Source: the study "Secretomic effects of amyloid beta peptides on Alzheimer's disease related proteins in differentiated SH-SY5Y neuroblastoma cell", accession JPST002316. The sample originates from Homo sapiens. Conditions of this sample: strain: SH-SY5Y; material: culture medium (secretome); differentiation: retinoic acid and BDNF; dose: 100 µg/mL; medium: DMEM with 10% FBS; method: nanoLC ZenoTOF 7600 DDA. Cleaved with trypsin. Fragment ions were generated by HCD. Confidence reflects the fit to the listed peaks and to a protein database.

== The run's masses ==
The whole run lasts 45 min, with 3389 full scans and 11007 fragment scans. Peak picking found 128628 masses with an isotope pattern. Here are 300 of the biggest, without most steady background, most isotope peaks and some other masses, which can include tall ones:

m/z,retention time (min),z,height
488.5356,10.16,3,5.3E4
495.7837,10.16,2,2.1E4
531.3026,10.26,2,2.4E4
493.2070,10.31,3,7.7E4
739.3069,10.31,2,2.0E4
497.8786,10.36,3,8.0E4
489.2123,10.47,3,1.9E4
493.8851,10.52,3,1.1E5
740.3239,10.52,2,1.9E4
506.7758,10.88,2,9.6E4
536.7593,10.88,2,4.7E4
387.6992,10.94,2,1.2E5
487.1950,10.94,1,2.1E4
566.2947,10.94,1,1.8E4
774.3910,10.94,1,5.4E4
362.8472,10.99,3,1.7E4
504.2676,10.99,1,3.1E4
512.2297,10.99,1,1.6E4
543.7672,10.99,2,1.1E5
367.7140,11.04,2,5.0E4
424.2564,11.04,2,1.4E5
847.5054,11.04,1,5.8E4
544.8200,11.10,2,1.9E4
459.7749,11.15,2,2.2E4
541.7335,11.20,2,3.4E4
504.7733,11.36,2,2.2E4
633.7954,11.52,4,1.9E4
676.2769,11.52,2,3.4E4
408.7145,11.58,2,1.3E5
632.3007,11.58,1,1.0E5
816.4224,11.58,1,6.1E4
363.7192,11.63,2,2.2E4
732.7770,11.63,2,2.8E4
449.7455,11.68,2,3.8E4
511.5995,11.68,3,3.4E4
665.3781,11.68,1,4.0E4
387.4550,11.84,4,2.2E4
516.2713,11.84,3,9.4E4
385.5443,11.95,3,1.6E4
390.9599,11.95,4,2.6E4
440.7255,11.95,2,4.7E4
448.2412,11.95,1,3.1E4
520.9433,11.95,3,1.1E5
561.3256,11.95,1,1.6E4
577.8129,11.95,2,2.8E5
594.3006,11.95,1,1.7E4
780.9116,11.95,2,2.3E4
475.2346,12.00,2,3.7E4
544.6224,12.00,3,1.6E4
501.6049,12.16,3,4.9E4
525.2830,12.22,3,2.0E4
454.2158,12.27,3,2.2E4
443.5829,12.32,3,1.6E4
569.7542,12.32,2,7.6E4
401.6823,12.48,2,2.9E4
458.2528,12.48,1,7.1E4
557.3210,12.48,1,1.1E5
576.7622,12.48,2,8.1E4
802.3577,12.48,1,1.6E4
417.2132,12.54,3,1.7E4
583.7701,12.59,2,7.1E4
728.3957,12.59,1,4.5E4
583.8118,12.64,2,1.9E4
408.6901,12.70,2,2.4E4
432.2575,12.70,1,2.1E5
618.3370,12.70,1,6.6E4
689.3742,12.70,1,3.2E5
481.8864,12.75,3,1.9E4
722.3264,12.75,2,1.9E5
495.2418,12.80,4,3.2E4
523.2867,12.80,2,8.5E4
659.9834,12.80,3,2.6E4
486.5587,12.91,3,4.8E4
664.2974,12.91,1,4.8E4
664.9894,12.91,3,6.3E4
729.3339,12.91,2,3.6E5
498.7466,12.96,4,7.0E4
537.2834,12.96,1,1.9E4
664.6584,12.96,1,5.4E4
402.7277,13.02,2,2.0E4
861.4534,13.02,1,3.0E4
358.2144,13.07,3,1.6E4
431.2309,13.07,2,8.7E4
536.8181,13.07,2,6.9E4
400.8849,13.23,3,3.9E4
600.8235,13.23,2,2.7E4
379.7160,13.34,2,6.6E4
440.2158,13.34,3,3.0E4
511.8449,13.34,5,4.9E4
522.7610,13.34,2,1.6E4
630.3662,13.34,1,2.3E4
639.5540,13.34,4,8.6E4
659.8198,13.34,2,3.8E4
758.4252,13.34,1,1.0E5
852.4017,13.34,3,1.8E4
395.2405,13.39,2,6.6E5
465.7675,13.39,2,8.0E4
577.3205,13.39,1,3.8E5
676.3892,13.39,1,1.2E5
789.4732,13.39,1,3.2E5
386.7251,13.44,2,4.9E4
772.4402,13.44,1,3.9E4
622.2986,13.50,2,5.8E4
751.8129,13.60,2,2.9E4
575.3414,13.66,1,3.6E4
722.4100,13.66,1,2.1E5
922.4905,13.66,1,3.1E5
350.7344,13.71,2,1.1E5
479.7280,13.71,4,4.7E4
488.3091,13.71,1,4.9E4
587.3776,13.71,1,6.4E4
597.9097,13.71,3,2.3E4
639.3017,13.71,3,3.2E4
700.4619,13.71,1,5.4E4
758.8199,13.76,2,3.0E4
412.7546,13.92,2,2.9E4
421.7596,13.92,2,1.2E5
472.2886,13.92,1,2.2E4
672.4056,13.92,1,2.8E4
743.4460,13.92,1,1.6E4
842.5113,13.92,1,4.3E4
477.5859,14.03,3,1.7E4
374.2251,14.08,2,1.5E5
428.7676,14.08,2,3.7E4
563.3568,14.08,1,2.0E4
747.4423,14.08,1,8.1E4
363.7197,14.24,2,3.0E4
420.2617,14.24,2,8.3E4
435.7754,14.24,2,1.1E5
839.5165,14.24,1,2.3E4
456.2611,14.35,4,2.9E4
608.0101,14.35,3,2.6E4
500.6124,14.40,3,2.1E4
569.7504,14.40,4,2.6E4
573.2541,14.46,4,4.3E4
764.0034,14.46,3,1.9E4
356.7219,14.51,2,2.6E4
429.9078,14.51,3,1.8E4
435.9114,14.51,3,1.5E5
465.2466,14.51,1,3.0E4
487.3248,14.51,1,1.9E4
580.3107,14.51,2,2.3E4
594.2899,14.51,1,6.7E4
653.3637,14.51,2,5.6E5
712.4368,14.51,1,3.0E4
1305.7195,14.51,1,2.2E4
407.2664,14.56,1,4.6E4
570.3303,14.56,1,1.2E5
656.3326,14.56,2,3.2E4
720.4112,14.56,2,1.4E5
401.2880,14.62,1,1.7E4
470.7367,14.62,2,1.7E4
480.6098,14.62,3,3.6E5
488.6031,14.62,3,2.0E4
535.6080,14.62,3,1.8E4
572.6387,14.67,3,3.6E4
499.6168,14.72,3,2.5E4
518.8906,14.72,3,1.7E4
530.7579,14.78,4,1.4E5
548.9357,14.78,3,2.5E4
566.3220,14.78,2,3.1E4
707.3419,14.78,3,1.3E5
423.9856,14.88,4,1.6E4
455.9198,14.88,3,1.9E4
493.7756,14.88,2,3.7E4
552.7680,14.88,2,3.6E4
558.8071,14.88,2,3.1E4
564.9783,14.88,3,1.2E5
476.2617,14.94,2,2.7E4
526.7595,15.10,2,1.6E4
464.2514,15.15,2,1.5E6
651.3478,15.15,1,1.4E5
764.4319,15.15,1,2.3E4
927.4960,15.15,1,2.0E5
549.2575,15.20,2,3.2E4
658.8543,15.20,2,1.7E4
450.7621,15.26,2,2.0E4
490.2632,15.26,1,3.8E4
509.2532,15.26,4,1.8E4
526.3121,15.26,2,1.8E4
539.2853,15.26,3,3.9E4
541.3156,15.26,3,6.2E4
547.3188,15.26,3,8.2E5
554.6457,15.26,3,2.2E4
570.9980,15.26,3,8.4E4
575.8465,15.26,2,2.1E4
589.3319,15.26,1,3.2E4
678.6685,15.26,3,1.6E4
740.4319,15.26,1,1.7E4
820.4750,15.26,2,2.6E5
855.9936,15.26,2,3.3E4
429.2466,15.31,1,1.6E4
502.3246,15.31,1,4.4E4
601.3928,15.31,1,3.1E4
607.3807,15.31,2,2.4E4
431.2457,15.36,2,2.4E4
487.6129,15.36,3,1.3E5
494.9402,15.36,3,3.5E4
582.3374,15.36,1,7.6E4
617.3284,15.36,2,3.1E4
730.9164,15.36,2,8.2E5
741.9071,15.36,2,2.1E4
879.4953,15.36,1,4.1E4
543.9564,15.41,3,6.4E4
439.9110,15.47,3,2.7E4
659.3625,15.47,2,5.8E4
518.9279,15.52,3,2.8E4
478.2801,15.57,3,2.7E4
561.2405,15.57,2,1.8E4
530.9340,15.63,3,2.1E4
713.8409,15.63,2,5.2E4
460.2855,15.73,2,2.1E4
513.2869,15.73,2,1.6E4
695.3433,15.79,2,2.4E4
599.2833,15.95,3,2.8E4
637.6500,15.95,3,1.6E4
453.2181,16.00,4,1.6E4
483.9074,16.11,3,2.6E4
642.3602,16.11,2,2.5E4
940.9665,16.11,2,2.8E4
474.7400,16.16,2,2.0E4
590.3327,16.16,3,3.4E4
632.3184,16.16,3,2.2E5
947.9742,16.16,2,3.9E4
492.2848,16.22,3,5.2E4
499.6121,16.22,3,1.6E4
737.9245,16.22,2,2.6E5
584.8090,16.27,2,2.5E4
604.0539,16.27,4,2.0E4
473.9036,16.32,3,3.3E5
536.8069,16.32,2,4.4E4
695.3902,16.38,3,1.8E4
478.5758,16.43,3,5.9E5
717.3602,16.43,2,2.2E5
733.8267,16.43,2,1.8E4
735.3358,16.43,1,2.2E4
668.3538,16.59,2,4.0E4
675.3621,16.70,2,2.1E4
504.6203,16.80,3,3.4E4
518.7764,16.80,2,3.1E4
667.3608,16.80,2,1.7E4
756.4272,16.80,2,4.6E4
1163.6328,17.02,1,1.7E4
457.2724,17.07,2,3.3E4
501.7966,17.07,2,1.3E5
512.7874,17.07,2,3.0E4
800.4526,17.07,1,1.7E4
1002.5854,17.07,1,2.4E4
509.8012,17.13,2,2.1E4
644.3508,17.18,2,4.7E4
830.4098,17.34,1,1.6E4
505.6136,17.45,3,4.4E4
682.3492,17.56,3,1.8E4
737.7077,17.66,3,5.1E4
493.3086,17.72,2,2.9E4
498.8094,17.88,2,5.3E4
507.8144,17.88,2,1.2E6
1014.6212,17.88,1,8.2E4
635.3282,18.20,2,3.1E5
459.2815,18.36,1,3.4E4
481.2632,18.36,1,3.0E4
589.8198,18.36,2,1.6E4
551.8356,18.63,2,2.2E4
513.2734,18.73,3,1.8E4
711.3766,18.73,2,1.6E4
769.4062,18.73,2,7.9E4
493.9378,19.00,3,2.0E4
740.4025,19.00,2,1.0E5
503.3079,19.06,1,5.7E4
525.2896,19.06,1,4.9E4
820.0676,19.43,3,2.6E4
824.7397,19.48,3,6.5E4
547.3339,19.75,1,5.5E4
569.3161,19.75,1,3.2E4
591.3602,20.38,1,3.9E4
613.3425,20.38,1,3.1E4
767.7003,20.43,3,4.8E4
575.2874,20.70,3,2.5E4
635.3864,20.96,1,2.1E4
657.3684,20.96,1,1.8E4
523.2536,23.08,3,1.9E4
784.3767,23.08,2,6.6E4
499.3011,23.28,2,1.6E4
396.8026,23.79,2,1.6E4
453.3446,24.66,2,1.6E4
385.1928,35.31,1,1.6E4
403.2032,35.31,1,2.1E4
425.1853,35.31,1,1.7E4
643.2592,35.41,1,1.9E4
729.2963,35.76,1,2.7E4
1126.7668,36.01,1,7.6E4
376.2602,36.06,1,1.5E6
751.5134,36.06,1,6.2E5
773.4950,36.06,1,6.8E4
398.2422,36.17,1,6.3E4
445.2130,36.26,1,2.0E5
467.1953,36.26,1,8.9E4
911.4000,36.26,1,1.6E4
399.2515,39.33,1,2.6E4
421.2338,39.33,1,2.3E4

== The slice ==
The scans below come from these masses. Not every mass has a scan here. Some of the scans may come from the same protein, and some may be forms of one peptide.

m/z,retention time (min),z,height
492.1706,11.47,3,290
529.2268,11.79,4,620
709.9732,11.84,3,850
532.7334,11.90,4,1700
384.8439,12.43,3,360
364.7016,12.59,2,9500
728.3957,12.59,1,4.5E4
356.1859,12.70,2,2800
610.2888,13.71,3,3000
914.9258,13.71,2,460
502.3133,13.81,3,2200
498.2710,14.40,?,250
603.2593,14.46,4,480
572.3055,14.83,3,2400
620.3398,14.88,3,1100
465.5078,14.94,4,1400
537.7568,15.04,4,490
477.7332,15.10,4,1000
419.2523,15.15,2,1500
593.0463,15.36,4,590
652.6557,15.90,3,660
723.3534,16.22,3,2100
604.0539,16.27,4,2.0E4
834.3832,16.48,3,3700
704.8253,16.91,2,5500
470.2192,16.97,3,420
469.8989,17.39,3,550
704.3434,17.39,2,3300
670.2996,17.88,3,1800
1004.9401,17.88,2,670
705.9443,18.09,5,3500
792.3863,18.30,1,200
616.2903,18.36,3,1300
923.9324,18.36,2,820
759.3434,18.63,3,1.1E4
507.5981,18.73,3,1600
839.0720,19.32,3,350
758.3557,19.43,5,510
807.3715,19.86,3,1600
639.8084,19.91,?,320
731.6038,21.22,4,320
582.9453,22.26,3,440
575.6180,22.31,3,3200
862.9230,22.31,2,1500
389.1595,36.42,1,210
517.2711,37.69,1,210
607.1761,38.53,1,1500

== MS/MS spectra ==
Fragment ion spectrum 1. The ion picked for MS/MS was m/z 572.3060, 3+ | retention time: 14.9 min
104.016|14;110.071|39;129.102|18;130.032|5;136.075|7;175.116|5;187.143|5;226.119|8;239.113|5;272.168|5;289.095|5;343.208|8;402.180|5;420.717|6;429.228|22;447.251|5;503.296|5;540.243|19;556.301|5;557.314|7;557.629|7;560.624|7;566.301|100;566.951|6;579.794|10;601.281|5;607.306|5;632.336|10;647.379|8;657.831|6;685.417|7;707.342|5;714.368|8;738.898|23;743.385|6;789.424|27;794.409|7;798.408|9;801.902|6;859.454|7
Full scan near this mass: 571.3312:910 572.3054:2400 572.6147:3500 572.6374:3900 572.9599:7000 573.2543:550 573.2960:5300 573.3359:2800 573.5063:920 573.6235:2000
Ion assignments:
m/z 110.071: Imm-H
m/z 175.116: y1
m/z 239.113: b2
m/z 272.168: y2
m/z 343.208: y5²⁺
m/z 557.314: y4
m/z 566.301: parent-H2O³⁺
m/z 579.794: b10²⁺
m/z 685.417: y5
m/z 738.898: y12²⁺
m/z 789.424: y13²⁺
Best match: HTLNQIDSVKVWPR plus a sodium ion in place of a proton (+21.982 Da), site not determined
Estimated confidence: 40%

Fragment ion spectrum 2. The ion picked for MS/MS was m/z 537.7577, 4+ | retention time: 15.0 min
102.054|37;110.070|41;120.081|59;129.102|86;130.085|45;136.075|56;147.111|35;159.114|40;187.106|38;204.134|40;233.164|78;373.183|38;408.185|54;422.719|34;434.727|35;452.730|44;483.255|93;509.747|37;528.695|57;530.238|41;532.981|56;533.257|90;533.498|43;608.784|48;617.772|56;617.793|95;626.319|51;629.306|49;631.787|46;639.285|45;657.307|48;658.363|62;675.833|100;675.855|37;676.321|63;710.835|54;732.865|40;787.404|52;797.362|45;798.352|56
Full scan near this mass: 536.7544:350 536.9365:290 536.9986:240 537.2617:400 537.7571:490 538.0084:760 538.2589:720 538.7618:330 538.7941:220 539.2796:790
Ion assignments:
m/z 102.054: Imm-E
m/z 110.070: Imm-H
m/z 120.081: Imm-F
m/z 129.102: y1-H2O
m/z 130.085: y1-NH3
m/z 147.111: y1
m/z 187.106: y2-NH3
m/z 204.134: y2
m/z 408.185: b8²⁺
m/z 422.719: y8²⁺
m/z 509.747: y10²⁺
m/z 533.257: parent-H2O⁴⁺
m/z 533.498: parent-NH3⁴⁺
m/z 608.784: y12-H2O²⁺
m/z 617.793: y12²⁺
m/z 639.285: b6-H2O
m/z 657.307: b6
m/z 658.363: y6
m/z 710.835: y14²⁺
m/z 787.404: y7
m/z 797.362: b8-H2O
Best match: [Formyl]-HTFSGVASVESSSGEAFHVGK
Estimated confidence: 50%
Other candidates: HTFS[Formyl]GVASVESSSGEAFHVGK [20%]; HT[Formyl]FSGVASVESSSGEAFHVGK [15%]

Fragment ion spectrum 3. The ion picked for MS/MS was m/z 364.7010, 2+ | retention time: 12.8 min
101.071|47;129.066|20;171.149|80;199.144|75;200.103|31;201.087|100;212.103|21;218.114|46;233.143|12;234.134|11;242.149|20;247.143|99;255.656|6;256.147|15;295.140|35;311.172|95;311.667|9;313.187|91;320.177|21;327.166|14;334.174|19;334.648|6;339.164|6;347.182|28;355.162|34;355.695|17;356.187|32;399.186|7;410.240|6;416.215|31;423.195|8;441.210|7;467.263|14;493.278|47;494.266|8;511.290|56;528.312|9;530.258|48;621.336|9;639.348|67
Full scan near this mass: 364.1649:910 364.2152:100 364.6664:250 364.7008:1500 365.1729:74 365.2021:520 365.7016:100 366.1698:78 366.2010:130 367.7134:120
Ion assignments:
m/z 101.071: Imm-Q
m/z 171.149: a2
m/z 199.144: b2
m/z 200.103: y2-H2O
m/z 201.087: y2-NH3
m/z 212.103: internal NP
m/z 218.114: y2
m/z 311.172: internal VNP
m/z 313.187: b3
m/z 327.166: internal PTQ
m/z 355.695: parent-H2O²⁺
m/z 356.187: parent-NH3²⁺
m/z 399.186: y4-NH3
m/z 410.240: b4
m/z 416.215: y4
m/z 441.210: internal NPTQ
m/z 493.278: b5-H2O
m/z 494.266: b5-NH3
m/z 511.290: b5
m/z 530.258: y5
m/z 621.336: b6-H2O
m/z 639.348: b6
Best match: VVNPTQA
Estimated confidence: 99%

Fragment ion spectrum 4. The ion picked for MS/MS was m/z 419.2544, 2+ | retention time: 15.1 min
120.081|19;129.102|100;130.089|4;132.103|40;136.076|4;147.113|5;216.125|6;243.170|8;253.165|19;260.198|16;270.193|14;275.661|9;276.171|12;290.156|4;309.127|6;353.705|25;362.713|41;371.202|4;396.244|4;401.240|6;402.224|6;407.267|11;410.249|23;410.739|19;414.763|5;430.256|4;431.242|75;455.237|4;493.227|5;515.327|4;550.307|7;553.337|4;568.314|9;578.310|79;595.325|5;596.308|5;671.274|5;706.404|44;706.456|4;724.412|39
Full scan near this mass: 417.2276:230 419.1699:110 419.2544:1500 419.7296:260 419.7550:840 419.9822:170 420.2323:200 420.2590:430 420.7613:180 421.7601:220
Ion assignments: nothing assigned
Best match: none found

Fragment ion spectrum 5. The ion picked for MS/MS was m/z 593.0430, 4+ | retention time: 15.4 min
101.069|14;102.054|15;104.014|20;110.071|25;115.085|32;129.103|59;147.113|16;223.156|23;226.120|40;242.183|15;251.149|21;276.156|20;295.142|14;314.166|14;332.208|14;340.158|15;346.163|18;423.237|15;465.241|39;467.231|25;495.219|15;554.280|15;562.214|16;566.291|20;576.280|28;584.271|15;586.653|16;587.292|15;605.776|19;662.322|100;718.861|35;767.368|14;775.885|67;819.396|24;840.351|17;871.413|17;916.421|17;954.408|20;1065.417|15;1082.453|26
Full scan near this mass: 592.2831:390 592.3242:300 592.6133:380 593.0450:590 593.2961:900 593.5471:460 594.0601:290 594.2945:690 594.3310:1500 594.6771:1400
Ion assignments:
m/z 102.054: Imm-E
m/z 110.071: Imm-H
m/z 129.103: y1-H2O
m/z 147.113: y1
m/z 223.156: a2
m/z 251.149: b2
m/z 276.156: y2
m/z 332.208: b3-H2O
m/z 340.158: internal PQN
m/z 465.241: b4
m/z 467.231: b8²⁺
m/z 576.280: b5-H2O
m/z 605.776: y9²⁺
m/z 662.322: y10²⁺
m/z 718.861: y11²⁺
m/z 767.368: y12-NH3²⁺
m/z 775.885: y12²⁺
m/z 819.396: b7
m/z 840.351: y6
m/z 916.421: b8-NH3
m/z 954.408: y7
m/z 1065.417: y8-NH3
m/z 1082.453: y8
Best match: HLVDEPQNLIKQNC[Propionamide]DQFEK
Estimated confidence: 70%

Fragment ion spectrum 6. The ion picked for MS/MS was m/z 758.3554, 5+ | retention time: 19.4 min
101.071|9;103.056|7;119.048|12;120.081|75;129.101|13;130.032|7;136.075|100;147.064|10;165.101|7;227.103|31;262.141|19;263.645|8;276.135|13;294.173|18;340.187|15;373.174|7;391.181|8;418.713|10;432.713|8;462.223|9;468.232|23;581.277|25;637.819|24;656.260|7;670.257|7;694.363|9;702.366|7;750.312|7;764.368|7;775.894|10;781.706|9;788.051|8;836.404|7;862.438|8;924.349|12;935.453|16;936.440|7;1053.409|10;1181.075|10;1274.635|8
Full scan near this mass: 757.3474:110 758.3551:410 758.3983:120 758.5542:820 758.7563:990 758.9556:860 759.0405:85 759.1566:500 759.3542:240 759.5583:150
Ion assignments:
m/z 101.071: Imm-Q
m/z 120.081: Imm-F
m/z 129.101: y1-H2O
m/z 136.075: Imm-Y
m/z 227.103: internal PE
m/z 262.141: y2
m/z 276.135: internal FQ
m/z 294.173: b2
m/z 340.187: internal PEL
m/z 373.174: y3-H2O
m/z 391.181: y3
m/z 432.713: b6²⁺
m/z 462.223: y4
m/z 468.232: b7²⁺
m/z 581.277: b9²⁺
m/z 637.819: b10²⁺
m/z 656.260: y10-NH3²⁺
m/z 694.363: b11²⁺
m/z 750.312: y6
m/z 775.894: b12²⁺
m/z 924.349: y7
m/z 935.453: b7
m/z 1053.409: y8
m/z 1181.075: b19²⁺
m/z 1274.635: b10
Best match: RHPYFYAPELLYYANKYNGVFQEC[Propionamide]C[Carbamidomethyl]QAEDK
Estimated confidence: 40%

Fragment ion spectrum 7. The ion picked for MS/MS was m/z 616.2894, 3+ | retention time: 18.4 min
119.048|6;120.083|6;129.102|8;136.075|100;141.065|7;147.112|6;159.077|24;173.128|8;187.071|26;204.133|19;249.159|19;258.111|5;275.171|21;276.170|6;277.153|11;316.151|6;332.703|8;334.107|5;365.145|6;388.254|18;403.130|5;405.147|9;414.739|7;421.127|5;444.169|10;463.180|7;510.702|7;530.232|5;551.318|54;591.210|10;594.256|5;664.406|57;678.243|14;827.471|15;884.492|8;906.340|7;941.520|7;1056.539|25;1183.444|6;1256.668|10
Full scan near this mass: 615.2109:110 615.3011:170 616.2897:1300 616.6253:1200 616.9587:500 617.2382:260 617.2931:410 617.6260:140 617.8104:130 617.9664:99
Ion assignments:
m/z 129.102: y1-H2O
m/z 136.075: Imm-Y
m/z 147.112: y1
m/z 159.077: a2
m/z 187.071: b2
m/z 204.133: y2
m/z 249.159: internal YL-CO
m/z 258.111: b3
m/z 275.171: y3
m/z 277.153: internal YL
m/z 316.151: internal SLD
m/z 332.703: y6²⁺
m/z 334.107: internal DAM[Oxidation]
m/z 388.254: y4
m/z 444.169: b5
m/z 551.318: y5
m/z 591.210: b6
m/z 664.406: y6
m/z 678.243: b7
m/z 827.471: y7
m/z 884.492: y8
m/z 906.340: b9
m/z 941.520: y9
m/z 1056.539: y10
m/z 1183.444: b12
m/z 1256.668: y12
Best match: GEADAM[Oxidation]SLDGGYLYIAGK
Estimated confidence: 99%

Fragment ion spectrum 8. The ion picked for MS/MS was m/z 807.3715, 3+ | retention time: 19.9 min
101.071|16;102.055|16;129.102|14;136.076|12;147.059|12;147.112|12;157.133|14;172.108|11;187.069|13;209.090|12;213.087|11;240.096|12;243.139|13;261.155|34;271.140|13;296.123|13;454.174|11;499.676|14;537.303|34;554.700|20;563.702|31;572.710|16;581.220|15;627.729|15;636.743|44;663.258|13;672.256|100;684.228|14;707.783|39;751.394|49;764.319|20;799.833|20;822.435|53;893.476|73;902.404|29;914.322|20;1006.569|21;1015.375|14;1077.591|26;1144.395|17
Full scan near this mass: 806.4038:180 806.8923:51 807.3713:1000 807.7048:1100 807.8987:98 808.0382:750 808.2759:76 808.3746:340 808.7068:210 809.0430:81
Ion assignments: nothing assigned
Best match: not identified

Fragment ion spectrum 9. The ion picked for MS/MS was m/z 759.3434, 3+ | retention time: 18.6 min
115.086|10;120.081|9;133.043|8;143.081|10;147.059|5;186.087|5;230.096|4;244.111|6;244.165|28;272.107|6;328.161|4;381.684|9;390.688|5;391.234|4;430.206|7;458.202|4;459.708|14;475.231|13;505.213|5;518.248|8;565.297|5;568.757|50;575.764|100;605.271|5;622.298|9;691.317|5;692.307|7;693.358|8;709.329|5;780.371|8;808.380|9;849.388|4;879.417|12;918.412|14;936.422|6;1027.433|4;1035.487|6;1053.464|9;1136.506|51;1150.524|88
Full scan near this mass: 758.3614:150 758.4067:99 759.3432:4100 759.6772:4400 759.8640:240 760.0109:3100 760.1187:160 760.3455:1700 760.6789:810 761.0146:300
Ion assignments: nothing assigned
Best match: unknown

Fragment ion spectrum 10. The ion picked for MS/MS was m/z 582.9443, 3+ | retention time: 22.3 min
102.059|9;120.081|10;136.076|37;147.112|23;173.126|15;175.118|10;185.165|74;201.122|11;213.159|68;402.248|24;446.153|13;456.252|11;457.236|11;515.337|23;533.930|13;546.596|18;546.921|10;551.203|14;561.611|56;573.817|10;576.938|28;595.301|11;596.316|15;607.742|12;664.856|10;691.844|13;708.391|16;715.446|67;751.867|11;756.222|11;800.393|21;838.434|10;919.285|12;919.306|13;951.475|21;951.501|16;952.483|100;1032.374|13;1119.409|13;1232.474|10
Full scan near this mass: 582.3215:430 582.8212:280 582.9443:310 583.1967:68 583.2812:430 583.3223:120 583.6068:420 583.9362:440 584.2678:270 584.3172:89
Ion assignments:
m/z 136.076: Imm-Y
m/z 175.118: y1
m/z 402.248: y3
m/z 515.337: y4
m/z 576.938: parent-H2O³⁺
m/z 715.446: y6
m/z 756.222: b6
m/z 919.285: b7
m/z 1032.374: b8
m/z 1119.409: b9
m/z 1232.474: b10
Best match: MPC[Carbamidomethyl]TEDYLSLILNR and a sodium ion in place of a proton (+21.982 Da), position not fixed by the fragments
Estimated confidence: 90%

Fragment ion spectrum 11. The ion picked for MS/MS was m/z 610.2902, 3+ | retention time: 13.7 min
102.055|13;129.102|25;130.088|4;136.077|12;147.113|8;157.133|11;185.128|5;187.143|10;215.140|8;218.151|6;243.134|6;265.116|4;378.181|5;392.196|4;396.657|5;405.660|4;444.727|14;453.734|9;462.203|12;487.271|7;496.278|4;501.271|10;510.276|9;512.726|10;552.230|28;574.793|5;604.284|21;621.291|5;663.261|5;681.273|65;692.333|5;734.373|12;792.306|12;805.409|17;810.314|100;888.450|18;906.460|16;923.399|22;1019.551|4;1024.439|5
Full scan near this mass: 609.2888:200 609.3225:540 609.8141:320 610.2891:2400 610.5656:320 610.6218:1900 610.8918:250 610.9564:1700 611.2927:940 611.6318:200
Ion assignments:
m/z 102.055: Imm-E
m/z 129.102: y1-H2O
m/z 130.088: y1-NH3
m/z 136.077: Imm-Y
m/z 147.113: y1
m/z 157.133: a2
m/z 185.128: b2
m/z 187.143: internal TL-CO
m/z 215.140: internal TL
m/z 218.151: y2
m/z 243.134: internal LE
m/z 392.196: y3
m/z 396.657: y6-H2O²⁺
m/z 405.660: y6²⁺
m/z 444.727: b8-H2O²⁺
m/z 453.734: b8²⁺
m/z 462.203: y7²⁺
m/z 501.271: b9-H2O²⁺
m/z 510.276: b9²⁺
m/z 512.726: y8²⁺
m/z 552.230: y4
m/z 574.793: b10²⁺
m/z 604.284: parent-H2O³⁺
m/z 663.261: y5-H2O
m/z 681.273: y5
m/z 734.373: b6
m/z 792.306: y6-H2O
m/z 805.409: b7
m/z 810.314: y6
m/z 888.450: b8-H2O
m/z 906.460: b8
m/z 923.399: y7
m/z 1019.551: b9
m/z 1024.439: y8
Best match: LAKEYEATLEEC[Carbamidomethyl]C[Propionamide]AK
Estimated confidence: 90%

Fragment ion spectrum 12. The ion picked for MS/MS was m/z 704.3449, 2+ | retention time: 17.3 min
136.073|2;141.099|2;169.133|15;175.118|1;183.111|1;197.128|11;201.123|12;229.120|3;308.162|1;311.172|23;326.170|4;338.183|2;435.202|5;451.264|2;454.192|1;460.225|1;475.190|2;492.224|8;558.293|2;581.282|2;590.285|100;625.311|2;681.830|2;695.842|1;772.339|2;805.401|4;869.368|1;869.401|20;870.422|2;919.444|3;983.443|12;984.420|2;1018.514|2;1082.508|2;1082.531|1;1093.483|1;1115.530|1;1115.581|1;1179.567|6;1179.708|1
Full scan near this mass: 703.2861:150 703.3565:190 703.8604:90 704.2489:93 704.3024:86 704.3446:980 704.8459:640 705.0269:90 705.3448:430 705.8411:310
Ion assignments:
m/z 136.073: Imm-Y
m/z 169.133: internal PV-CO
m/z 175.118: y1
m/z 197.128: internal PV
m/z 201.123: a2
m/z 229.120: b2
m/z 308.162: b3-H2O
m/z 311.172: internal PVN
m/z 326.170: b3
m/z 338.183: y2
m/z 435.202: y6²⁺
m/z 451.264: y3
m/z 460.225: y7-CH4SO²⁺
m/z 492.224: y7²⁺
m/z 590.285: y9²⁺
m/z 625.311: y4
m/z 772.339: y5
m/z 805.401: y6-CH4SO
m/z 869.401: y6
m/z 919.444: y7-CH4SO
m/z 983.443: y7
m/z 1018.514: y8-CH4SO
m/z 1082.508: y8
m/z 1179.567: y9
Best match: DIPVNPM[Oxidation]C[Propionamide]IYR
Estimated confidence: 90%

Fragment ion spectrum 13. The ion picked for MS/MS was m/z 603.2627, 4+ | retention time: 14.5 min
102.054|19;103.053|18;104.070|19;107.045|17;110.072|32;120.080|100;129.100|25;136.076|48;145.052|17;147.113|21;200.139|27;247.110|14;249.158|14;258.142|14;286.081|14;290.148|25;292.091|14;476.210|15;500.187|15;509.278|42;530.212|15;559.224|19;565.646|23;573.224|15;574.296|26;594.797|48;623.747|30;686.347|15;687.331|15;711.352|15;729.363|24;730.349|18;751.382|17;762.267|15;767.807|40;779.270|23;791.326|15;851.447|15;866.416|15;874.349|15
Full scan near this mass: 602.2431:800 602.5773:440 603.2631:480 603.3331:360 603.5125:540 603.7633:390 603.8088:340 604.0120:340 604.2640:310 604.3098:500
Ion assignments: nothing assigned
Best match: not identified

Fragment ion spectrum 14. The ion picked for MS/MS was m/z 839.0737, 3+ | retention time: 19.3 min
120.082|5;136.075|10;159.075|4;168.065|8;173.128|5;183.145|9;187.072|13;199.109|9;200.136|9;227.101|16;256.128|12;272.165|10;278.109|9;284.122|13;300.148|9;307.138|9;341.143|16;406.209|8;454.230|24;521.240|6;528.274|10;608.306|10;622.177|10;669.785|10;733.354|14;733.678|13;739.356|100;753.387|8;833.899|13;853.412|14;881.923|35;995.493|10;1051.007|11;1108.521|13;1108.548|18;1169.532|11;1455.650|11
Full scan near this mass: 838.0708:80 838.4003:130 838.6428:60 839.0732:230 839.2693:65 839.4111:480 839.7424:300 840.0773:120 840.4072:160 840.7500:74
Ion assignments:
m/z 120.082: Imm-F
m/z 159.075: a2
m/z 187.072: b2
m/z 272.165: a3
m/z 307.138: y2
m/z 406.209: y3
m/z 454.230: internal IPEN
m/z 521.240: y4
m/z 739.356: y19³⁺
m/z 753.387: b7
m/z 881.923: y15²⁺
m/z 995.493: y17²⁺
m/z 1051.007: y18-H2O²⁺
m/z 1108.521: y19²⁺
m/z 1455.650: y12
Best match: DAIPENLPPLTADFAEDK[Carbamidomethyl]DVC[Carbamidomethyl]K
Estimated confidence: 15%
Other candidates: DAIPENLPPLTADFAED[Carbamidomethyl]KDVC[Carbamidomethyl]K [10%]; DAIPENLPPLTAD[Carbamidomethyl]FAEDKDVC[Carbamidomethyl]K [10%]; DAIPENLPPLTADFAE[Carbamidomethyl]DKDVC[Carbamidomethyl]K [5%]

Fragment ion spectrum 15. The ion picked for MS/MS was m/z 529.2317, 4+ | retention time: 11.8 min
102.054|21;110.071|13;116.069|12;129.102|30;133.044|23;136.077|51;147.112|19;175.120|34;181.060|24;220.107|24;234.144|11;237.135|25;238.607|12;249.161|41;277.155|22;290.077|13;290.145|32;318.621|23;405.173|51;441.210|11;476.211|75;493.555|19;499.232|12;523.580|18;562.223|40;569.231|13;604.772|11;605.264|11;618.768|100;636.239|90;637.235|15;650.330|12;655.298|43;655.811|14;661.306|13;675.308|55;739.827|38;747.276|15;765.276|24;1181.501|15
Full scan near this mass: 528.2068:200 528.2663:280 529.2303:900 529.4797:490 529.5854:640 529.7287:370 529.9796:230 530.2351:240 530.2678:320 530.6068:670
Ion assignments:
m/z 102.054: Imm-E
m/z 110.071: Imm-H
m/z 133.044: Imm-C(cam)
m/z 175.120: y1
m/z 237.135: b2
m/z 238.607: y4²⁺
m/z 290.145: y2
m/z 318.621: y5²⁺
m/z 405.173: y3
m/z 476.211: y4
m/z 493.555: b12³⁺
m/z 562.223: b9²⁺
m/z 618.768: b10²⁺
m/z 636.239: y5
m/z 675.308: b11²⁺
m/z 739.827: b12²⁺
m/z 747.276: y6-H2O
m/z 765.276: y6
Best match: VHKEC[Carbamidomethyl]C[Carbamidomethyl]HGDLLEC[Carbamidomethyl]ADDR
Estimated confidence: 90%

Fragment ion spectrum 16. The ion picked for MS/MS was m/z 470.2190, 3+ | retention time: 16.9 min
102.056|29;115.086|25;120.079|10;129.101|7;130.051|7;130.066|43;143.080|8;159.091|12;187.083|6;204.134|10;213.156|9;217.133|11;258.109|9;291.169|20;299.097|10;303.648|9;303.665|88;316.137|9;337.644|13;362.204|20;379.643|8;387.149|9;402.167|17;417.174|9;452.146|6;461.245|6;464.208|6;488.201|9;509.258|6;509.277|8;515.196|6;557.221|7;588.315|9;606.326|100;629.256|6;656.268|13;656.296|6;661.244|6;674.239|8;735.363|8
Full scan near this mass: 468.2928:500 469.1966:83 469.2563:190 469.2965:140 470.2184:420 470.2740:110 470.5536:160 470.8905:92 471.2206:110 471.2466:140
Ion assignments:
m/z 102.056: Imm-E
m/z 115.086: a2
m/z 120.079: Imm-F
m/z 129.101: y1-H2O
m/z 143.080: b2
m/z 159.091: Imm-W
m/z 204.134: y2
m/z 258.109: b3
m/z 291.169: y3
m/z 303.665: y6²⁺
m/z 362.204: y4
m/z 387.149: b4
m/z 417.174: internal ETW
m/z 464.208: parent-H2O³⁺
m/z 488.201: b5
m/z 509.277: y5
m/z 588.315: y6-H2O
m/z 606.326: y6
m/z 656.268: b6-H2O
m/z 735.363: y7
Best match: AADETWEPFASGK
Estimated confidence: 99%

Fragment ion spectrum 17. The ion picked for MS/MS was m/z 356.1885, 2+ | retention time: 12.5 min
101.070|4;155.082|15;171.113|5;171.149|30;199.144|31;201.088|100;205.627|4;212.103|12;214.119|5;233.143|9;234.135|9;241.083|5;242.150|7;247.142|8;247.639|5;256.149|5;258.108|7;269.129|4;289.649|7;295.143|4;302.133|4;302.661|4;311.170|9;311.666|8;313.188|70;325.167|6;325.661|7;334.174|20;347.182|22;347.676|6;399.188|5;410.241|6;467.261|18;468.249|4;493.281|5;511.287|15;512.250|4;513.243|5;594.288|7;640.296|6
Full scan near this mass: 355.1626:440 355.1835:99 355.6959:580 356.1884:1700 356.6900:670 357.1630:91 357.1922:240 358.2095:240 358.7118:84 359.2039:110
Ion assignments:
m/z 171.149: a2
m/z 199.144: b2
m/z 201.088: y2
m/z 212.103: internal NP
m/z 214.119: internal VN
m/z 302.133: y3
m/z 311.170: internal VNP
m/z 313.188: b3
m/z 347.182: parent-H2O²⁺
m/z 347.676: parent-NH3²⁺
m/z 399.188: y4
m/z 410.241: b4
m/z 493.281: b5-H2O
m/z 511.287: b5
m/z 594.288: y6-H2O
Best match: VVNPTQ[Ammonia-loss]A
Estimated confidence: 35%

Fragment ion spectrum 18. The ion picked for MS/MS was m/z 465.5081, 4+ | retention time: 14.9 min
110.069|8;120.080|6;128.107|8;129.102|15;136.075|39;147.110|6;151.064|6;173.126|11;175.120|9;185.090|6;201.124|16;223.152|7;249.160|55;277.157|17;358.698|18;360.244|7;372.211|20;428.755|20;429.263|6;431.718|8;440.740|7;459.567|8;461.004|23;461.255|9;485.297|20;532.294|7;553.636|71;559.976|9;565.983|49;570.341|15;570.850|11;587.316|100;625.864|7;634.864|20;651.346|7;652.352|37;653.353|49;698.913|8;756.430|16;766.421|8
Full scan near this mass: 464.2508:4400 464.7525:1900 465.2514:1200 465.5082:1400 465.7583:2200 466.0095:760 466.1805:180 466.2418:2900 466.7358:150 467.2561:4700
Ion assignments:
m/z 173.126: a2
m/z 175.120: y1
m/z 201.124: b2
m/z 372.211: y6²⁺
m/z 428.755: y7²⁺
m/z 440.740: y15⁴⁺
m/z 461.004: parent-H2O⁴⁺
m/z 461.255: parent-NH3⁴⁺
m/z 485.297: y8²⁺
m/z 553.636: y14³⁺
m/z 570.341: y10²⁺
m/z 587.316: y15³⁺
m/z 625.864: y11-H2O²⁺
m/z 634.864: y11²⁺
m/z 698.913: y12²⁺
m/z 756.430: y13²⁺
Best match: VTM[Oxidation]DKEGLLLLSRPDR
Estimated confidence: 99%

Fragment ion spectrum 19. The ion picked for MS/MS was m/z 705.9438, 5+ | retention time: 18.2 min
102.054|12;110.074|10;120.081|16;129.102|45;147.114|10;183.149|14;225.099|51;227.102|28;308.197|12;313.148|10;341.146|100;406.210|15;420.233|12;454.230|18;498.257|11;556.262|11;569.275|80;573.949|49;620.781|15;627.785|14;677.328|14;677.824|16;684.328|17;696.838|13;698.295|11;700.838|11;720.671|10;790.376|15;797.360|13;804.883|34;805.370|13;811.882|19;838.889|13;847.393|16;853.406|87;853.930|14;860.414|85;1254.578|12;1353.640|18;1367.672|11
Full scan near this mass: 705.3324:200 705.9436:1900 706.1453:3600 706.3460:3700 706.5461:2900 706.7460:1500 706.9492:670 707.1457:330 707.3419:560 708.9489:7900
Ion assignments: nothing assigned
Best match: no reliable match

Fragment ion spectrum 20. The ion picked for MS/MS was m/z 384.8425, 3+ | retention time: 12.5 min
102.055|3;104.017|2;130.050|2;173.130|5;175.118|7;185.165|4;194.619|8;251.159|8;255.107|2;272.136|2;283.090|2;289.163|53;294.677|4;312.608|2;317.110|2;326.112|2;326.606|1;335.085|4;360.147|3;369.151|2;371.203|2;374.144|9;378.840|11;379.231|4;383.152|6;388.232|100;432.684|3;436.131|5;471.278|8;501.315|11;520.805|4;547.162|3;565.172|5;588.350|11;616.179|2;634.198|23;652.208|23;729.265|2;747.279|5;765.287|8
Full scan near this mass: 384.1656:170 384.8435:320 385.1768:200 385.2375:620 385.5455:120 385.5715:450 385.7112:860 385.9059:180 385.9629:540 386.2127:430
Ion assignments:
m/z 102.055: Imm-E
m/z 175.118: y1
m/z 194.619: y3²⁺
m/z 251.159: y4²⁺
m/z 272.136: y2-NH3
m/z 289.163: y2
m/z 294.677: y5²⁺
m/z 335.085: b2
m/z 371.203: y3-NH3
m/z 378.840: parent-H2O³⁺
m/z 388.232: y3
m/z 436.131: b3
m/z 501.315: y4
m/z 547.162: b4-H2O
m/z 565.172: b4
m/z 588.350: y5
m/z 634.198: b5-H2O
m/z 652.208: b5
m/z 747.279: b6-H2O
m/z 765.287: b6
Best match: C[Propionamide]C[Carbamidomethyl]TESLVNR
Estimated confidence: 90%

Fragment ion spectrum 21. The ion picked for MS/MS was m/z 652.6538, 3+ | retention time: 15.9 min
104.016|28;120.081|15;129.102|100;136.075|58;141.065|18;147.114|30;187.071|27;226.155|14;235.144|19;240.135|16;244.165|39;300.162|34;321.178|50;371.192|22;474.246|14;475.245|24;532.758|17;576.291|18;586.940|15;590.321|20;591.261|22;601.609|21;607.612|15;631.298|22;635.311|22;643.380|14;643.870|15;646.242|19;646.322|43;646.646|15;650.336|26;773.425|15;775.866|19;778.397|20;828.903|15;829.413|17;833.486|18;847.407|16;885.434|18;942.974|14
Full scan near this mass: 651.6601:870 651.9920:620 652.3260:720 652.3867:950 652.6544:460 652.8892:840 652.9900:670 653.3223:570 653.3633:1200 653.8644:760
Ion assignments:
m/z 129.102: y1-H2O
m/z 136.075: Imm-Y
m/z 147.114: y1
m/z 187.071: b2
m/z 321.178: y3
m/z 371.192: b4
m/z 475.245: b8²⁺
m/z 532.758: b9²⁺
m/z 591.261: y10²⁺
m/z 646.646: parent-H2O³⁺
m/z 650.336: y6
m/z 778.397: y7
m/z 828.903: y14²⁺
m/z 885.434: y15²⁺
Best match: ADLAKYIC[Propionamide]DNQDTISSK
Estimated confidence: 85%

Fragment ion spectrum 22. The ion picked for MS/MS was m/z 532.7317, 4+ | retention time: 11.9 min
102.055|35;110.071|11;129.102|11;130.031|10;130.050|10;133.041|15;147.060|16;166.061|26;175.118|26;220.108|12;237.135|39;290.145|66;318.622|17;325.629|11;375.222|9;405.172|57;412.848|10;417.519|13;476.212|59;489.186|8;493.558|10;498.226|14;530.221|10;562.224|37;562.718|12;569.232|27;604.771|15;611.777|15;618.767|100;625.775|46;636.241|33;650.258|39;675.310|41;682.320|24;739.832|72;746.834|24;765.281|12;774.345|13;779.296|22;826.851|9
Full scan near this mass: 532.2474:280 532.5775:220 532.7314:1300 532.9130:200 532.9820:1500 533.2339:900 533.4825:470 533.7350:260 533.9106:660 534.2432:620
Compared with scan 15, this peptide measures about 14.00 Da heavier. Shared peaks include scan 15's b10²⁺, b11²⁺, b12²⁺, b12³⁺, y1, y2, y3 and y4. Moved by the same mass, divided by the ion's charge: scan 15's y5²⁺ to 325.629.
Ion assignments:
m/z 102.055: Imm-E
m/z 110.071: Imm-H
m/z 133.041: Imm-C(cam)
m/z 175.118: y1
m/z 237.135: b2
m/z 290.145: y2
m/z 325.629: y5²⁺
m/z 405.172: y3
m/z 412.848: b10³⁺
m/z 476.212: y4
m/z 493.558: b12³⁺
m/z 562.224: b9²⁺
m/z 618.767: b10²⁺
m/z 650.258: y5
m/z 675.310: b11²⁺
m/z 739.832: b12²⁺
m/z 779.296: y6
m/z 826.851: b13²⁺
Best match: VHKEC[Carbamidomethyl]C[Carbamidomethyl]HGDLLEC[Propionamide]ADDR
Estimated confidence: 90%

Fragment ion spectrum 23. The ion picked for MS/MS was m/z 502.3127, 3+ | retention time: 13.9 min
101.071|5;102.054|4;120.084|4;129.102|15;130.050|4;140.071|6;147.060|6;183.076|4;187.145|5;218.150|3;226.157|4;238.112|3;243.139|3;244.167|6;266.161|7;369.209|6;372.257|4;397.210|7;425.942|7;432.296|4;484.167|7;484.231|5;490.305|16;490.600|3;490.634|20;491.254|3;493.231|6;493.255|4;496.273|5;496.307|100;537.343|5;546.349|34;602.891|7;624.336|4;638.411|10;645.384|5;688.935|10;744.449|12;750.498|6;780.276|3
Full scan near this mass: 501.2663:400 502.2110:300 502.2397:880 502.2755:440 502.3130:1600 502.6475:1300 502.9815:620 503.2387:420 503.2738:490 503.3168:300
Ion assignments:
m/z 101.071: a1
m/z 102.054: Imm-E
m/z 129.102: y1-H2O
m/z 244.167: y2
m/z 266.161: internal KH
m/z 372.257: y3
m/z 397.210: b4-NH3
m/z 425.942: y11³⁺
m/z 432.296: y7²⁺
m/z 496.273: b5-NH3
m/z 496.307: parent-H2O³⁺
m/z 537.343: y9-H2O²⁺
m/z 546.349: y9²⁺
m/z 602.891: y10²⁺
m/z 624.336: b6-H2O
m/z 638.411: y11²⁺
m/z 688.935: y12²⁺
m/z 750.498: y6
Best match: QTALVELLKHKPK
Estimated confidence: 99%

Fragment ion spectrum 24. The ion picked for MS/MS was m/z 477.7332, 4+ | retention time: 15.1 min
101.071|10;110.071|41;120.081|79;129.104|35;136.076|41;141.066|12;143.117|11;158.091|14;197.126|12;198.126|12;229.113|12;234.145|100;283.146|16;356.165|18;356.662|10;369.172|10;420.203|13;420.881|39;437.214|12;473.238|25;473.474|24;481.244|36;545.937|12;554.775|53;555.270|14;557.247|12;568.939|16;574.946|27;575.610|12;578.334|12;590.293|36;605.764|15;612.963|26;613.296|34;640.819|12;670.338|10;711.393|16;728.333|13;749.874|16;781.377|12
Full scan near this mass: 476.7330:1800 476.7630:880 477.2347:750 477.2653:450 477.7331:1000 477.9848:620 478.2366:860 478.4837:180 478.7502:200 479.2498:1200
Ion assignments:
m/z 101.071: Imm-Q
m/z 110.071: Imm-H
m/z 120.081: Imm-F
m/z 129.104: y1-H2O
m/z 136.076: Imm-Y
m/z 158.091: a2
m/z 234.145: y2
m/z 356.165: b7-H2O²⁺
m/z 356.662: b7-NH3²⁺
m/z 420.203: y4
m/z 437.214: internal HLAD
m/z 473.474: parent-NH3⁴⁺
m/z 481.244: y8²⁺
m/z 545.937: y14³⁺
m/z 554.775: y9²⁺
m/z 557.247: b5
m/z 574.946: y15³⁺
m/z 590.293: y10²⁺
m/z 612.963: y16³⁺
m/z 613.296: y16³⁺ 13C
m/z 640.819: y11²⁺
m/z 749.874: y13²⁺
m/z 781.377: y7-NH3
Best match: ANSHFATAFYQHLADSK
Estimated confidence: 99%

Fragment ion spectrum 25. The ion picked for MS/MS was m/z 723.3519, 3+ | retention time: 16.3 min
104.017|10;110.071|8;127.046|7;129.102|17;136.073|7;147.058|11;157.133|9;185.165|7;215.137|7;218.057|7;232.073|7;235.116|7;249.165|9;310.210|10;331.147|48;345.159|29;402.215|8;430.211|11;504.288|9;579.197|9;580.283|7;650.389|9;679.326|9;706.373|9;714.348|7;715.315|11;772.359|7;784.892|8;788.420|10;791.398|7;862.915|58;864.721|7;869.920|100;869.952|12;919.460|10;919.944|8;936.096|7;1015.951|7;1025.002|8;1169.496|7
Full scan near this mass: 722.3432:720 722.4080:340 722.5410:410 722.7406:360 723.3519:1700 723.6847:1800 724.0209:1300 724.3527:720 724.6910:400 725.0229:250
Ion assignments:
m/z 129.102: y1-H2O
m/z 136.073: Imm-Y
m/z 218.057: b2
m/z 310.210: internal LVP
m/z 331.147: b3
m/z 402.215: a4
m/z 430.211: b4
m/z 715.315: y12²⁺
m/z 869.920: y15²⁺
m/z 919.460: y16²⁺
Best match: C[Carbamidomethyl]GLVPVLAENYKTEGESC[Propionamide]K
Estimated confidence: 35%

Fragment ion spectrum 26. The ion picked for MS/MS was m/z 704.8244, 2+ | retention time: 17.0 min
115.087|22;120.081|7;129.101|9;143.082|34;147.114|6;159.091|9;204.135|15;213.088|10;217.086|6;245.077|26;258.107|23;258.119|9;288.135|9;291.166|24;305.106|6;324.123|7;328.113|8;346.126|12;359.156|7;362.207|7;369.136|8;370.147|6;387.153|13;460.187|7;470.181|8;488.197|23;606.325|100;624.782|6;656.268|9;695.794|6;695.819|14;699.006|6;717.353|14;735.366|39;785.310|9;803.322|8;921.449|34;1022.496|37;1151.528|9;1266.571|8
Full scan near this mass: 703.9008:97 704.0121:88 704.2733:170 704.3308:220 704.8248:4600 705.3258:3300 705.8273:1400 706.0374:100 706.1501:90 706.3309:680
The same neutral mass as scan 16, at another charge and at about the same time. The peaks in common include scan 16's b3, b4, b5, y2, y3, y4, y6 and y7.
Ion assignments:
m/z 115.087: a2
m/z 120.081: Imm-F
m/z 129.101: y1-H2O
m/z 143.082: b2
m/z 147.114: y1
m/z 159.091: Imm-W
m/z 204.135: y2
m/z 245.077: internal DE
m/z 258.107: b3
m/z 288.135: internal TW
m/z 291.166: y3
m/z 328.113: internal DET-H2O
m/z 346.126: internal DET
m/z 359.156: a4
m/z 362.207: y4
m/z 369.136: b4-H2O
m/z 387.153: b4
m/z 470.181: b5-H2O
m/z 488.197: b5
m/z 606.325: y6
m/z 624.782: y11-H2O²⁺
m/z 656.268: b6-H2O
m/z 695.819: parent-H2O²⁺
m/z 717.353: y7-H2O
m/z 735.366: y7
m/z 785.310: b7-H2O
m/z 803.322: b7
m/z 921.449: y8
m/z 1022.496: y9
m/z 1151.528: y10
m/z 1266.571: y11
Best match: AADETWEPFASGK
Estimated confidence: 99%

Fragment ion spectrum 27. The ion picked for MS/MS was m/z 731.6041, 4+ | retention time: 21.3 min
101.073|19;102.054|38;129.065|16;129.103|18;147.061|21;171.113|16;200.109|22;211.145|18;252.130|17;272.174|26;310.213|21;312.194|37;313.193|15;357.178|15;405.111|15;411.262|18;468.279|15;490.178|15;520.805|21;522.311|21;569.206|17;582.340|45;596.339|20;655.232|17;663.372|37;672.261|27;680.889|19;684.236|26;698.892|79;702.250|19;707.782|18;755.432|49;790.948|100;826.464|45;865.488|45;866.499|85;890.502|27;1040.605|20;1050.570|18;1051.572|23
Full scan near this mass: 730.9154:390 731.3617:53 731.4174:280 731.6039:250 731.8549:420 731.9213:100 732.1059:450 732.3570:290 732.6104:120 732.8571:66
Ion assignments:
m/z 101.073: Imm-Q
m/z 102.054: Imm-E
m/z 171.113: internal AV
m/z 211.145: internal LP
m/z 272.174: y2
m/z 357.178: internal AAVD
m/z 520.805: y8²⁺
m/z 522.311: y4
m/z 569.206: b5-H2O
m/z 663.372: y11²⁺
m/z 684.236: b6-H2O
m/z 698.892: y12²⁺
m/z 702.250: b6
m/z 755.432: y13²⁺
m/z 790.948: y14²⁺
m/z 826.464: y15²⁺
m/z 890.502: y16²⁺
m/z 1040.605: y8
Best match: E[Methyl]PAC[Carbamidomethyl]DDPDTEQAALAAVDYINKHLPR
Estimated confidence: 15%
Other candidates: EPAC[Carbamidomethyl]D[Methyl]DPDTEQAALAAVDYINKHLPR [15%]; EPAC[Carbamidomethyl]DD[Methyl]PDTEQAALAAVDYINKHLPR [5%]

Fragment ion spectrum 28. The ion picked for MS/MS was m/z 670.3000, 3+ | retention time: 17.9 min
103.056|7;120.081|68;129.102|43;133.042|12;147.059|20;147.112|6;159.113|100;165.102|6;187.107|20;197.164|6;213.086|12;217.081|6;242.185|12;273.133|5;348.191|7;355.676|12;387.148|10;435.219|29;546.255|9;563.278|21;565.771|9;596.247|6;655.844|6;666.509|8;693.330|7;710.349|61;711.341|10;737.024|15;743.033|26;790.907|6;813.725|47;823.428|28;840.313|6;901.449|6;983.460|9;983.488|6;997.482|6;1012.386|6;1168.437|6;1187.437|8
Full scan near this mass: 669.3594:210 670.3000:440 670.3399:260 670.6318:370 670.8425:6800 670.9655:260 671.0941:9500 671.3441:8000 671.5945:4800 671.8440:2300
Ion assignments:
m/z 120.081: Imm-F
m/z 129.102: y1-H2O
m/z 133.042: Imm-C(cam)
m/z 147.112: y1
m/z 159.113: a2
m/z 187.107: b2
m/z 217.081: internal TD
m/z 273.133: y5-H2O²⁺
m/z 348.191: y3
m/z 355.676: y6²⁺
m/z 435.219: y4
m/z 546.255: y5-NH3
m/z 563.278: y5
m/z 693.330: y6-NH3
m/z 710.349: y6
m/z 823.428: y7
m/z 997.482: y8
m/z 1012.386: b9
m/z 1168.437: b10-H2O
Best match: SVTDC[Carbamidomethyl]TSNFC[Propionamide]LFQSNSK
Estimated confidence: 90%

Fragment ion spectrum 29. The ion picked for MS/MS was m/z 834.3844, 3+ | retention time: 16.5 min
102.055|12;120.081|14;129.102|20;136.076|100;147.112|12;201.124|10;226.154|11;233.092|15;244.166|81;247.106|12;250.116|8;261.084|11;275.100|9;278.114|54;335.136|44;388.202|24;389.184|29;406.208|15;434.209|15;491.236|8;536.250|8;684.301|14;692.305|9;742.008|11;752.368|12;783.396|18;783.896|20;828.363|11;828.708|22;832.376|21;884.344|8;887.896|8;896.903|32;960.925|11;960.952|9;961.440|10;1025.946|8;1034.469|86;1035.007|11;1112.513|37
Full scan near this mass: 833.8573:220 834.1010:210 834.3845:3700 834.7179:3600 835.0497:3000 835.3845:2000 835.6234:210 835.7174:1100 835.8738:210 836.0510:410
Ion assignments:
m/z 102.055: Imm-E
m/z 120.081: Imm-F
m/z 129.102: y1-H2O
m/z 136.076: Imm-Y
m/z 147.112: y1
m/z 226.154: y2-H2O
m/z 244.166: y2
m/z 250.116: a2
m/z 261.084: b2-NH3
m/z 278.114: b2
m/z 335.136: b3
m/z 406.208: a4
m/z 434.209: b4
m/z 692.305: b6-NH3
m/z 742.008: y19³⁺
m/z 752.368: y13²⁺
m/z 828.708: parent-NH3³⁺
m/z 832.376: y14²⁺
m/z 887.896: y15-H2O²⁺
m/z 896.903: y15²⁺
m/z 960.925: y16²⁺
m/z 1025.946: y17-NH3²⁺
m/z 1034.469: y17²⁺
m/z 1112.513: y19²⁺
Best match: YNGVFQEC[Carbamidomethyl]C[Propionamide]QAEDKGAC[Carbamidomethyl]LLPK
Estimated confidence: 30%

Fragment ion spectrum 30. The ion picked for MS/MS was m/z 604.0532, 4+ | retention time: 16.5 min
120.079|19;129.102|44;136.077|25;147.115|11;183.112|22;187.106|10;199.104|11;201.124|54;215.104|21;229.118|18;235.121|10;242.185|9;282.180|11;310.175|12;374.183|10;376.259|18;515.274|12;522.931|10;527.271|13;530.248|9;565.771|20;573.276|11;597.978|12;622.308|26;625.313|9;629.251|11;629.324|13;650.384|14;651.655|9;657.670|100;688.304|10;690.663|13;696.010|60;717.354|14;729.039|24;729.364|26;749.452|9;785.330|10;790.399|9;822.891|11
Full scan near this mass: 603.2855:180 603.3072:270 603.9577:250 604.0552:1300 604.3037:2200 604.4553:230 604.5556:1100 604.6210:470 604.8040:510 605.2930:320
Ion assignments: nothing assigned
Best match: unidentified

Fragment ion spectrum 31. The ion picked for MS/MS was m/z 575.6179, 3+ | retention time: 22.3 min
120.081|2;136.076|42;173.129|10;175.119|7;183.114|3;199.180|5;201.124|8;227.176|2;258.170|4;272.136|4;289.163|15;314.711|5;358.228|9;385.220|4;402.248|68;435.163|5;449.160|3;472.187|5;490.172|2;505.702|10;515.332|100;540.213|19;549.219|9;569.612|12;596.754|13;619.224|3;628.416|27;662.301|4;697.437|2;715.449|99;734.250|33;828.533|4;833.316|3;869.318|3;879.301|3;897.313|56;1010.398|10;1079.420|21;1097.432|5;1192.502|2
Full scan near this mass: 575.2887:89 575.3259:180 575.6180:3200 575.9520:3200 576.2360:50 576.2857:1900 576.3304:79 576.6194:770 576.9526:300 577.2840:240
Against scan 10, the neutral mass is about 21.98 Da lighter. Recurring here: that scan's y1, y3, y4 and y6. Shifted by that mass: scan 10's b6 to 734.250, b7 to 897.313, b8 to 1010.398, b9 to 1097.432.
Ion assignments:
m/z 136.076: Imm-Y
m/z 173.129: internal LS-CO
m/z 175.119: y1
m/z 183.114: internal LS-H2O
m/z 199.180: internal LI-CO
m/z 201.124: internal LS
m/z 227.176: internal LI
m/z 258.170: y4²⁺
m/z 272.136: y2-NH3
m/z 289.163: y2
m/z 314.711: y5²⁺
m/z 358.228: y6²⁺
m/z 385.220: y3-NH3
m/z 402.248: y3
m/z 515.332: y4
m/z 569.612: parent-H2O³⁺
m/z 619.224: b5
m/z 628.416: y5
m/z 697.437: y6-H2O
m/z 715.449: y6
m/z 734.250: b6
m/z 828.533: y7
m/z 869.318: a7
m/z 879.301: b7-H2O
m/z 897.313: b7
m/z 1010.398: b8
m/z 1079.420: b9-H2O
m/z 1097.432: b9
m/z 1192.502: b10-H2O
Best match: MPC[Carbamidomethyl]TEDYLSLILNR
Estimated confidence: 98%

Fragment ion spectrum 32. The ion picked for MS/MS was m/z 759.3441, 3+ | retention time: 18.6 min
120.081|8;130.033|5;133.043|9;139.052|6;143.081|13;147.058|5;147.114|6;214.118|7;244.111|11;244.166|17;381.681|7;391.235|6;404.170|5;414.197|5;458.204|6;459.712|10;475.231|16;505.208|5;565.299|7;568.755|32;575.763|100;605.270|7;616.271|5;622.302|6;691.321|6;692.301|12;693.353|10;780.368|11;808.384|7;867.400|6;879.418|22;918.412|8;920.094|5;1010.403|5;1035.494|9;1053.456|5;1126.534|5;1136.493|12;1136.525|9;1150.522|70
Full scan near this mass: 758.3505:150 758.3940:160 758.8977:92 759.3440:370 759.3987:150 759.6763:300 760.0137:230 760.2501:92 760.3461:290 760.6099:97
Ion assignments: nothing assigned
Best match: unidentified

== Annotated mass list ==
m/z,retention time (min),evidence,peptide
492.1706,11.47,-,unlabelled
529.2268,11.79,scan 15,VHKEC[Carbamidomethyl]C[Carbamidomethyl]HGDLLEC[Carbamidomethyl]ADDR
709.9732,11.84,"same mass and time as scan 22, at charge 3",VHKEC[Carbamidomethyl]C[Carbamidomethyl]HGDLLEC[Propionamide]ADDR
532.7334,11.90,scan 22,VHKEC[Carbamidomethyl]C[Carbamidomethyl]HGDLLEC[Propionamide]ADDR
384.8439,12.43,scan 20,C[Propionamide]C[Carbamidomethyl]TESLVNR
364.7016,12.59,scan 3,VVNPTQA
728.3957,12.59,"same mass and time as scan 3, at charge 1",VVNPTQA
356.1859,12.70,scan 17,VVNPTQ[Ammonia-loss]A (only a guess)
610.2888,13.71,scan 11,LAKEYEATLEEC[Carbamidomethyl]C[Propionamide]AK
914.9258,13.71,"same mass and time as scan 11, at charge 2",LAKEYEATLEEC[Carbamidomethyl]C[Propionamide]AK
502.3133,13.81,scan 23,QTALVELLKHKPK
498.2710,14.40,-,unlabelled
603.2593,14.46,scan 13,unlabelled
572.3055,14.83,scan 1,HTLNQIDSVKVWPR with a sodium ion in place of a proton (+21.982 Da) (unlocalised) (only a guess)
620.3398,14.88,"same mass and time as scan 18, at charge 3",VTM[Oxidation]DKEGLLLLSRPDR
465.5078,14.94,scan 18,VTM[Oxidation]DKEGLLLLSRPDR
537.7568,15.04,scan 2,[Formyl]-HTFSGVASVESSSGEAFHVGK (site uncertain)
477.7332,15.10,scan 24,ANSHFATAFYQHLADSK
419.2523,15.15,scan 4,unlabelled
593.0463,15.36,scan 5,HLVDEPQNLIKQNC[Propionamide]DQFEK (uncertain)
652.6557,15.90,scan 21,ADLAKYIC[Propionamide]DNQDTISSK
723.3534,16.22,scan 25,C[Carbamidomethyl]GLVPVLAENYKTEGESC[Propionamide]K (only a guess)
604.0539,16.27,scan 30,unlabelled
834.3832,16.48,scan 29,YNGVFQEC[Carbamidomethyl]C[Propionamide]QAEDKGAC[Carbamidomethyl]LLPK (only a guess)
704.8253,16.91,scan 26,AADETWEPFASGK
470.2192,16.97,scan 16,AADETWEPFASGK
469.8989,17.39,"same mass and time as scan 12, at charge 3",DIPVNPM[Oxidation]C[Propionamide]IYR
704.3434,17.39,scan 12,DIPVNPM[Oxidation]C[Propionamide]IYR
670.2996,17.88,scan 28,SVTDC[Carbamidomethyl]TSNFC[Propionamide]LFQSNSK
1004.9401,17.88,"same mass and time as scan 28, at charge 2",SVTDC[Carbamidomethyl]TSNFC[Propionamide]LFQSNSK
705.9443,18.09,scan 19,unlabelled
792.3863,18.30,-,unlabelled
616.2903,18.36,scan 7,GEADAM[Oxidation]SLDGGYLYIAGK
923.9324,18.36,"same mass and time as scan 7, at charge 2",GEADAM[Oxidation]SLDGGYLYIAGK
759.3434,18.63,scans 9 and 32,unlabelled
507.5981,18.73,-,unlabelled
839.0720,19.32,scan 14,DAIPENLPPLTADFAEDK[Carbamidomethyl]DVC[Carbamidomethyl]K (only a guess)
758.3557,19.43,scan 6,RHPYFYAPELLYYANKYNGVFQEC[Propionamide]C[Carbamidomethyl]QAEDK (only a guess)
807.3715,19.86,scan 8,unlabelled
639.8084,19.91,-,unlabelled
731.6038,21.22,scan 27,E[Methyl]PAC[Carbamidomethyl]DDPDTEQAALAAVDYINKHLPR (only a guess)
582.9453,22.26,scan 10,MPC[Carbamidomethyl]TEDYLSLILNR + a sodium ion in place of a proton (+21.982 Da) (site open)
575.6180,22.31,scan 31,MPC[Carbamidomethyl]TEDYLSLILNR
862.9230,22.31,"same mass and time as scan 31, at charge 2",MPC[Carbamidomethyl]TEDYLSLILNR
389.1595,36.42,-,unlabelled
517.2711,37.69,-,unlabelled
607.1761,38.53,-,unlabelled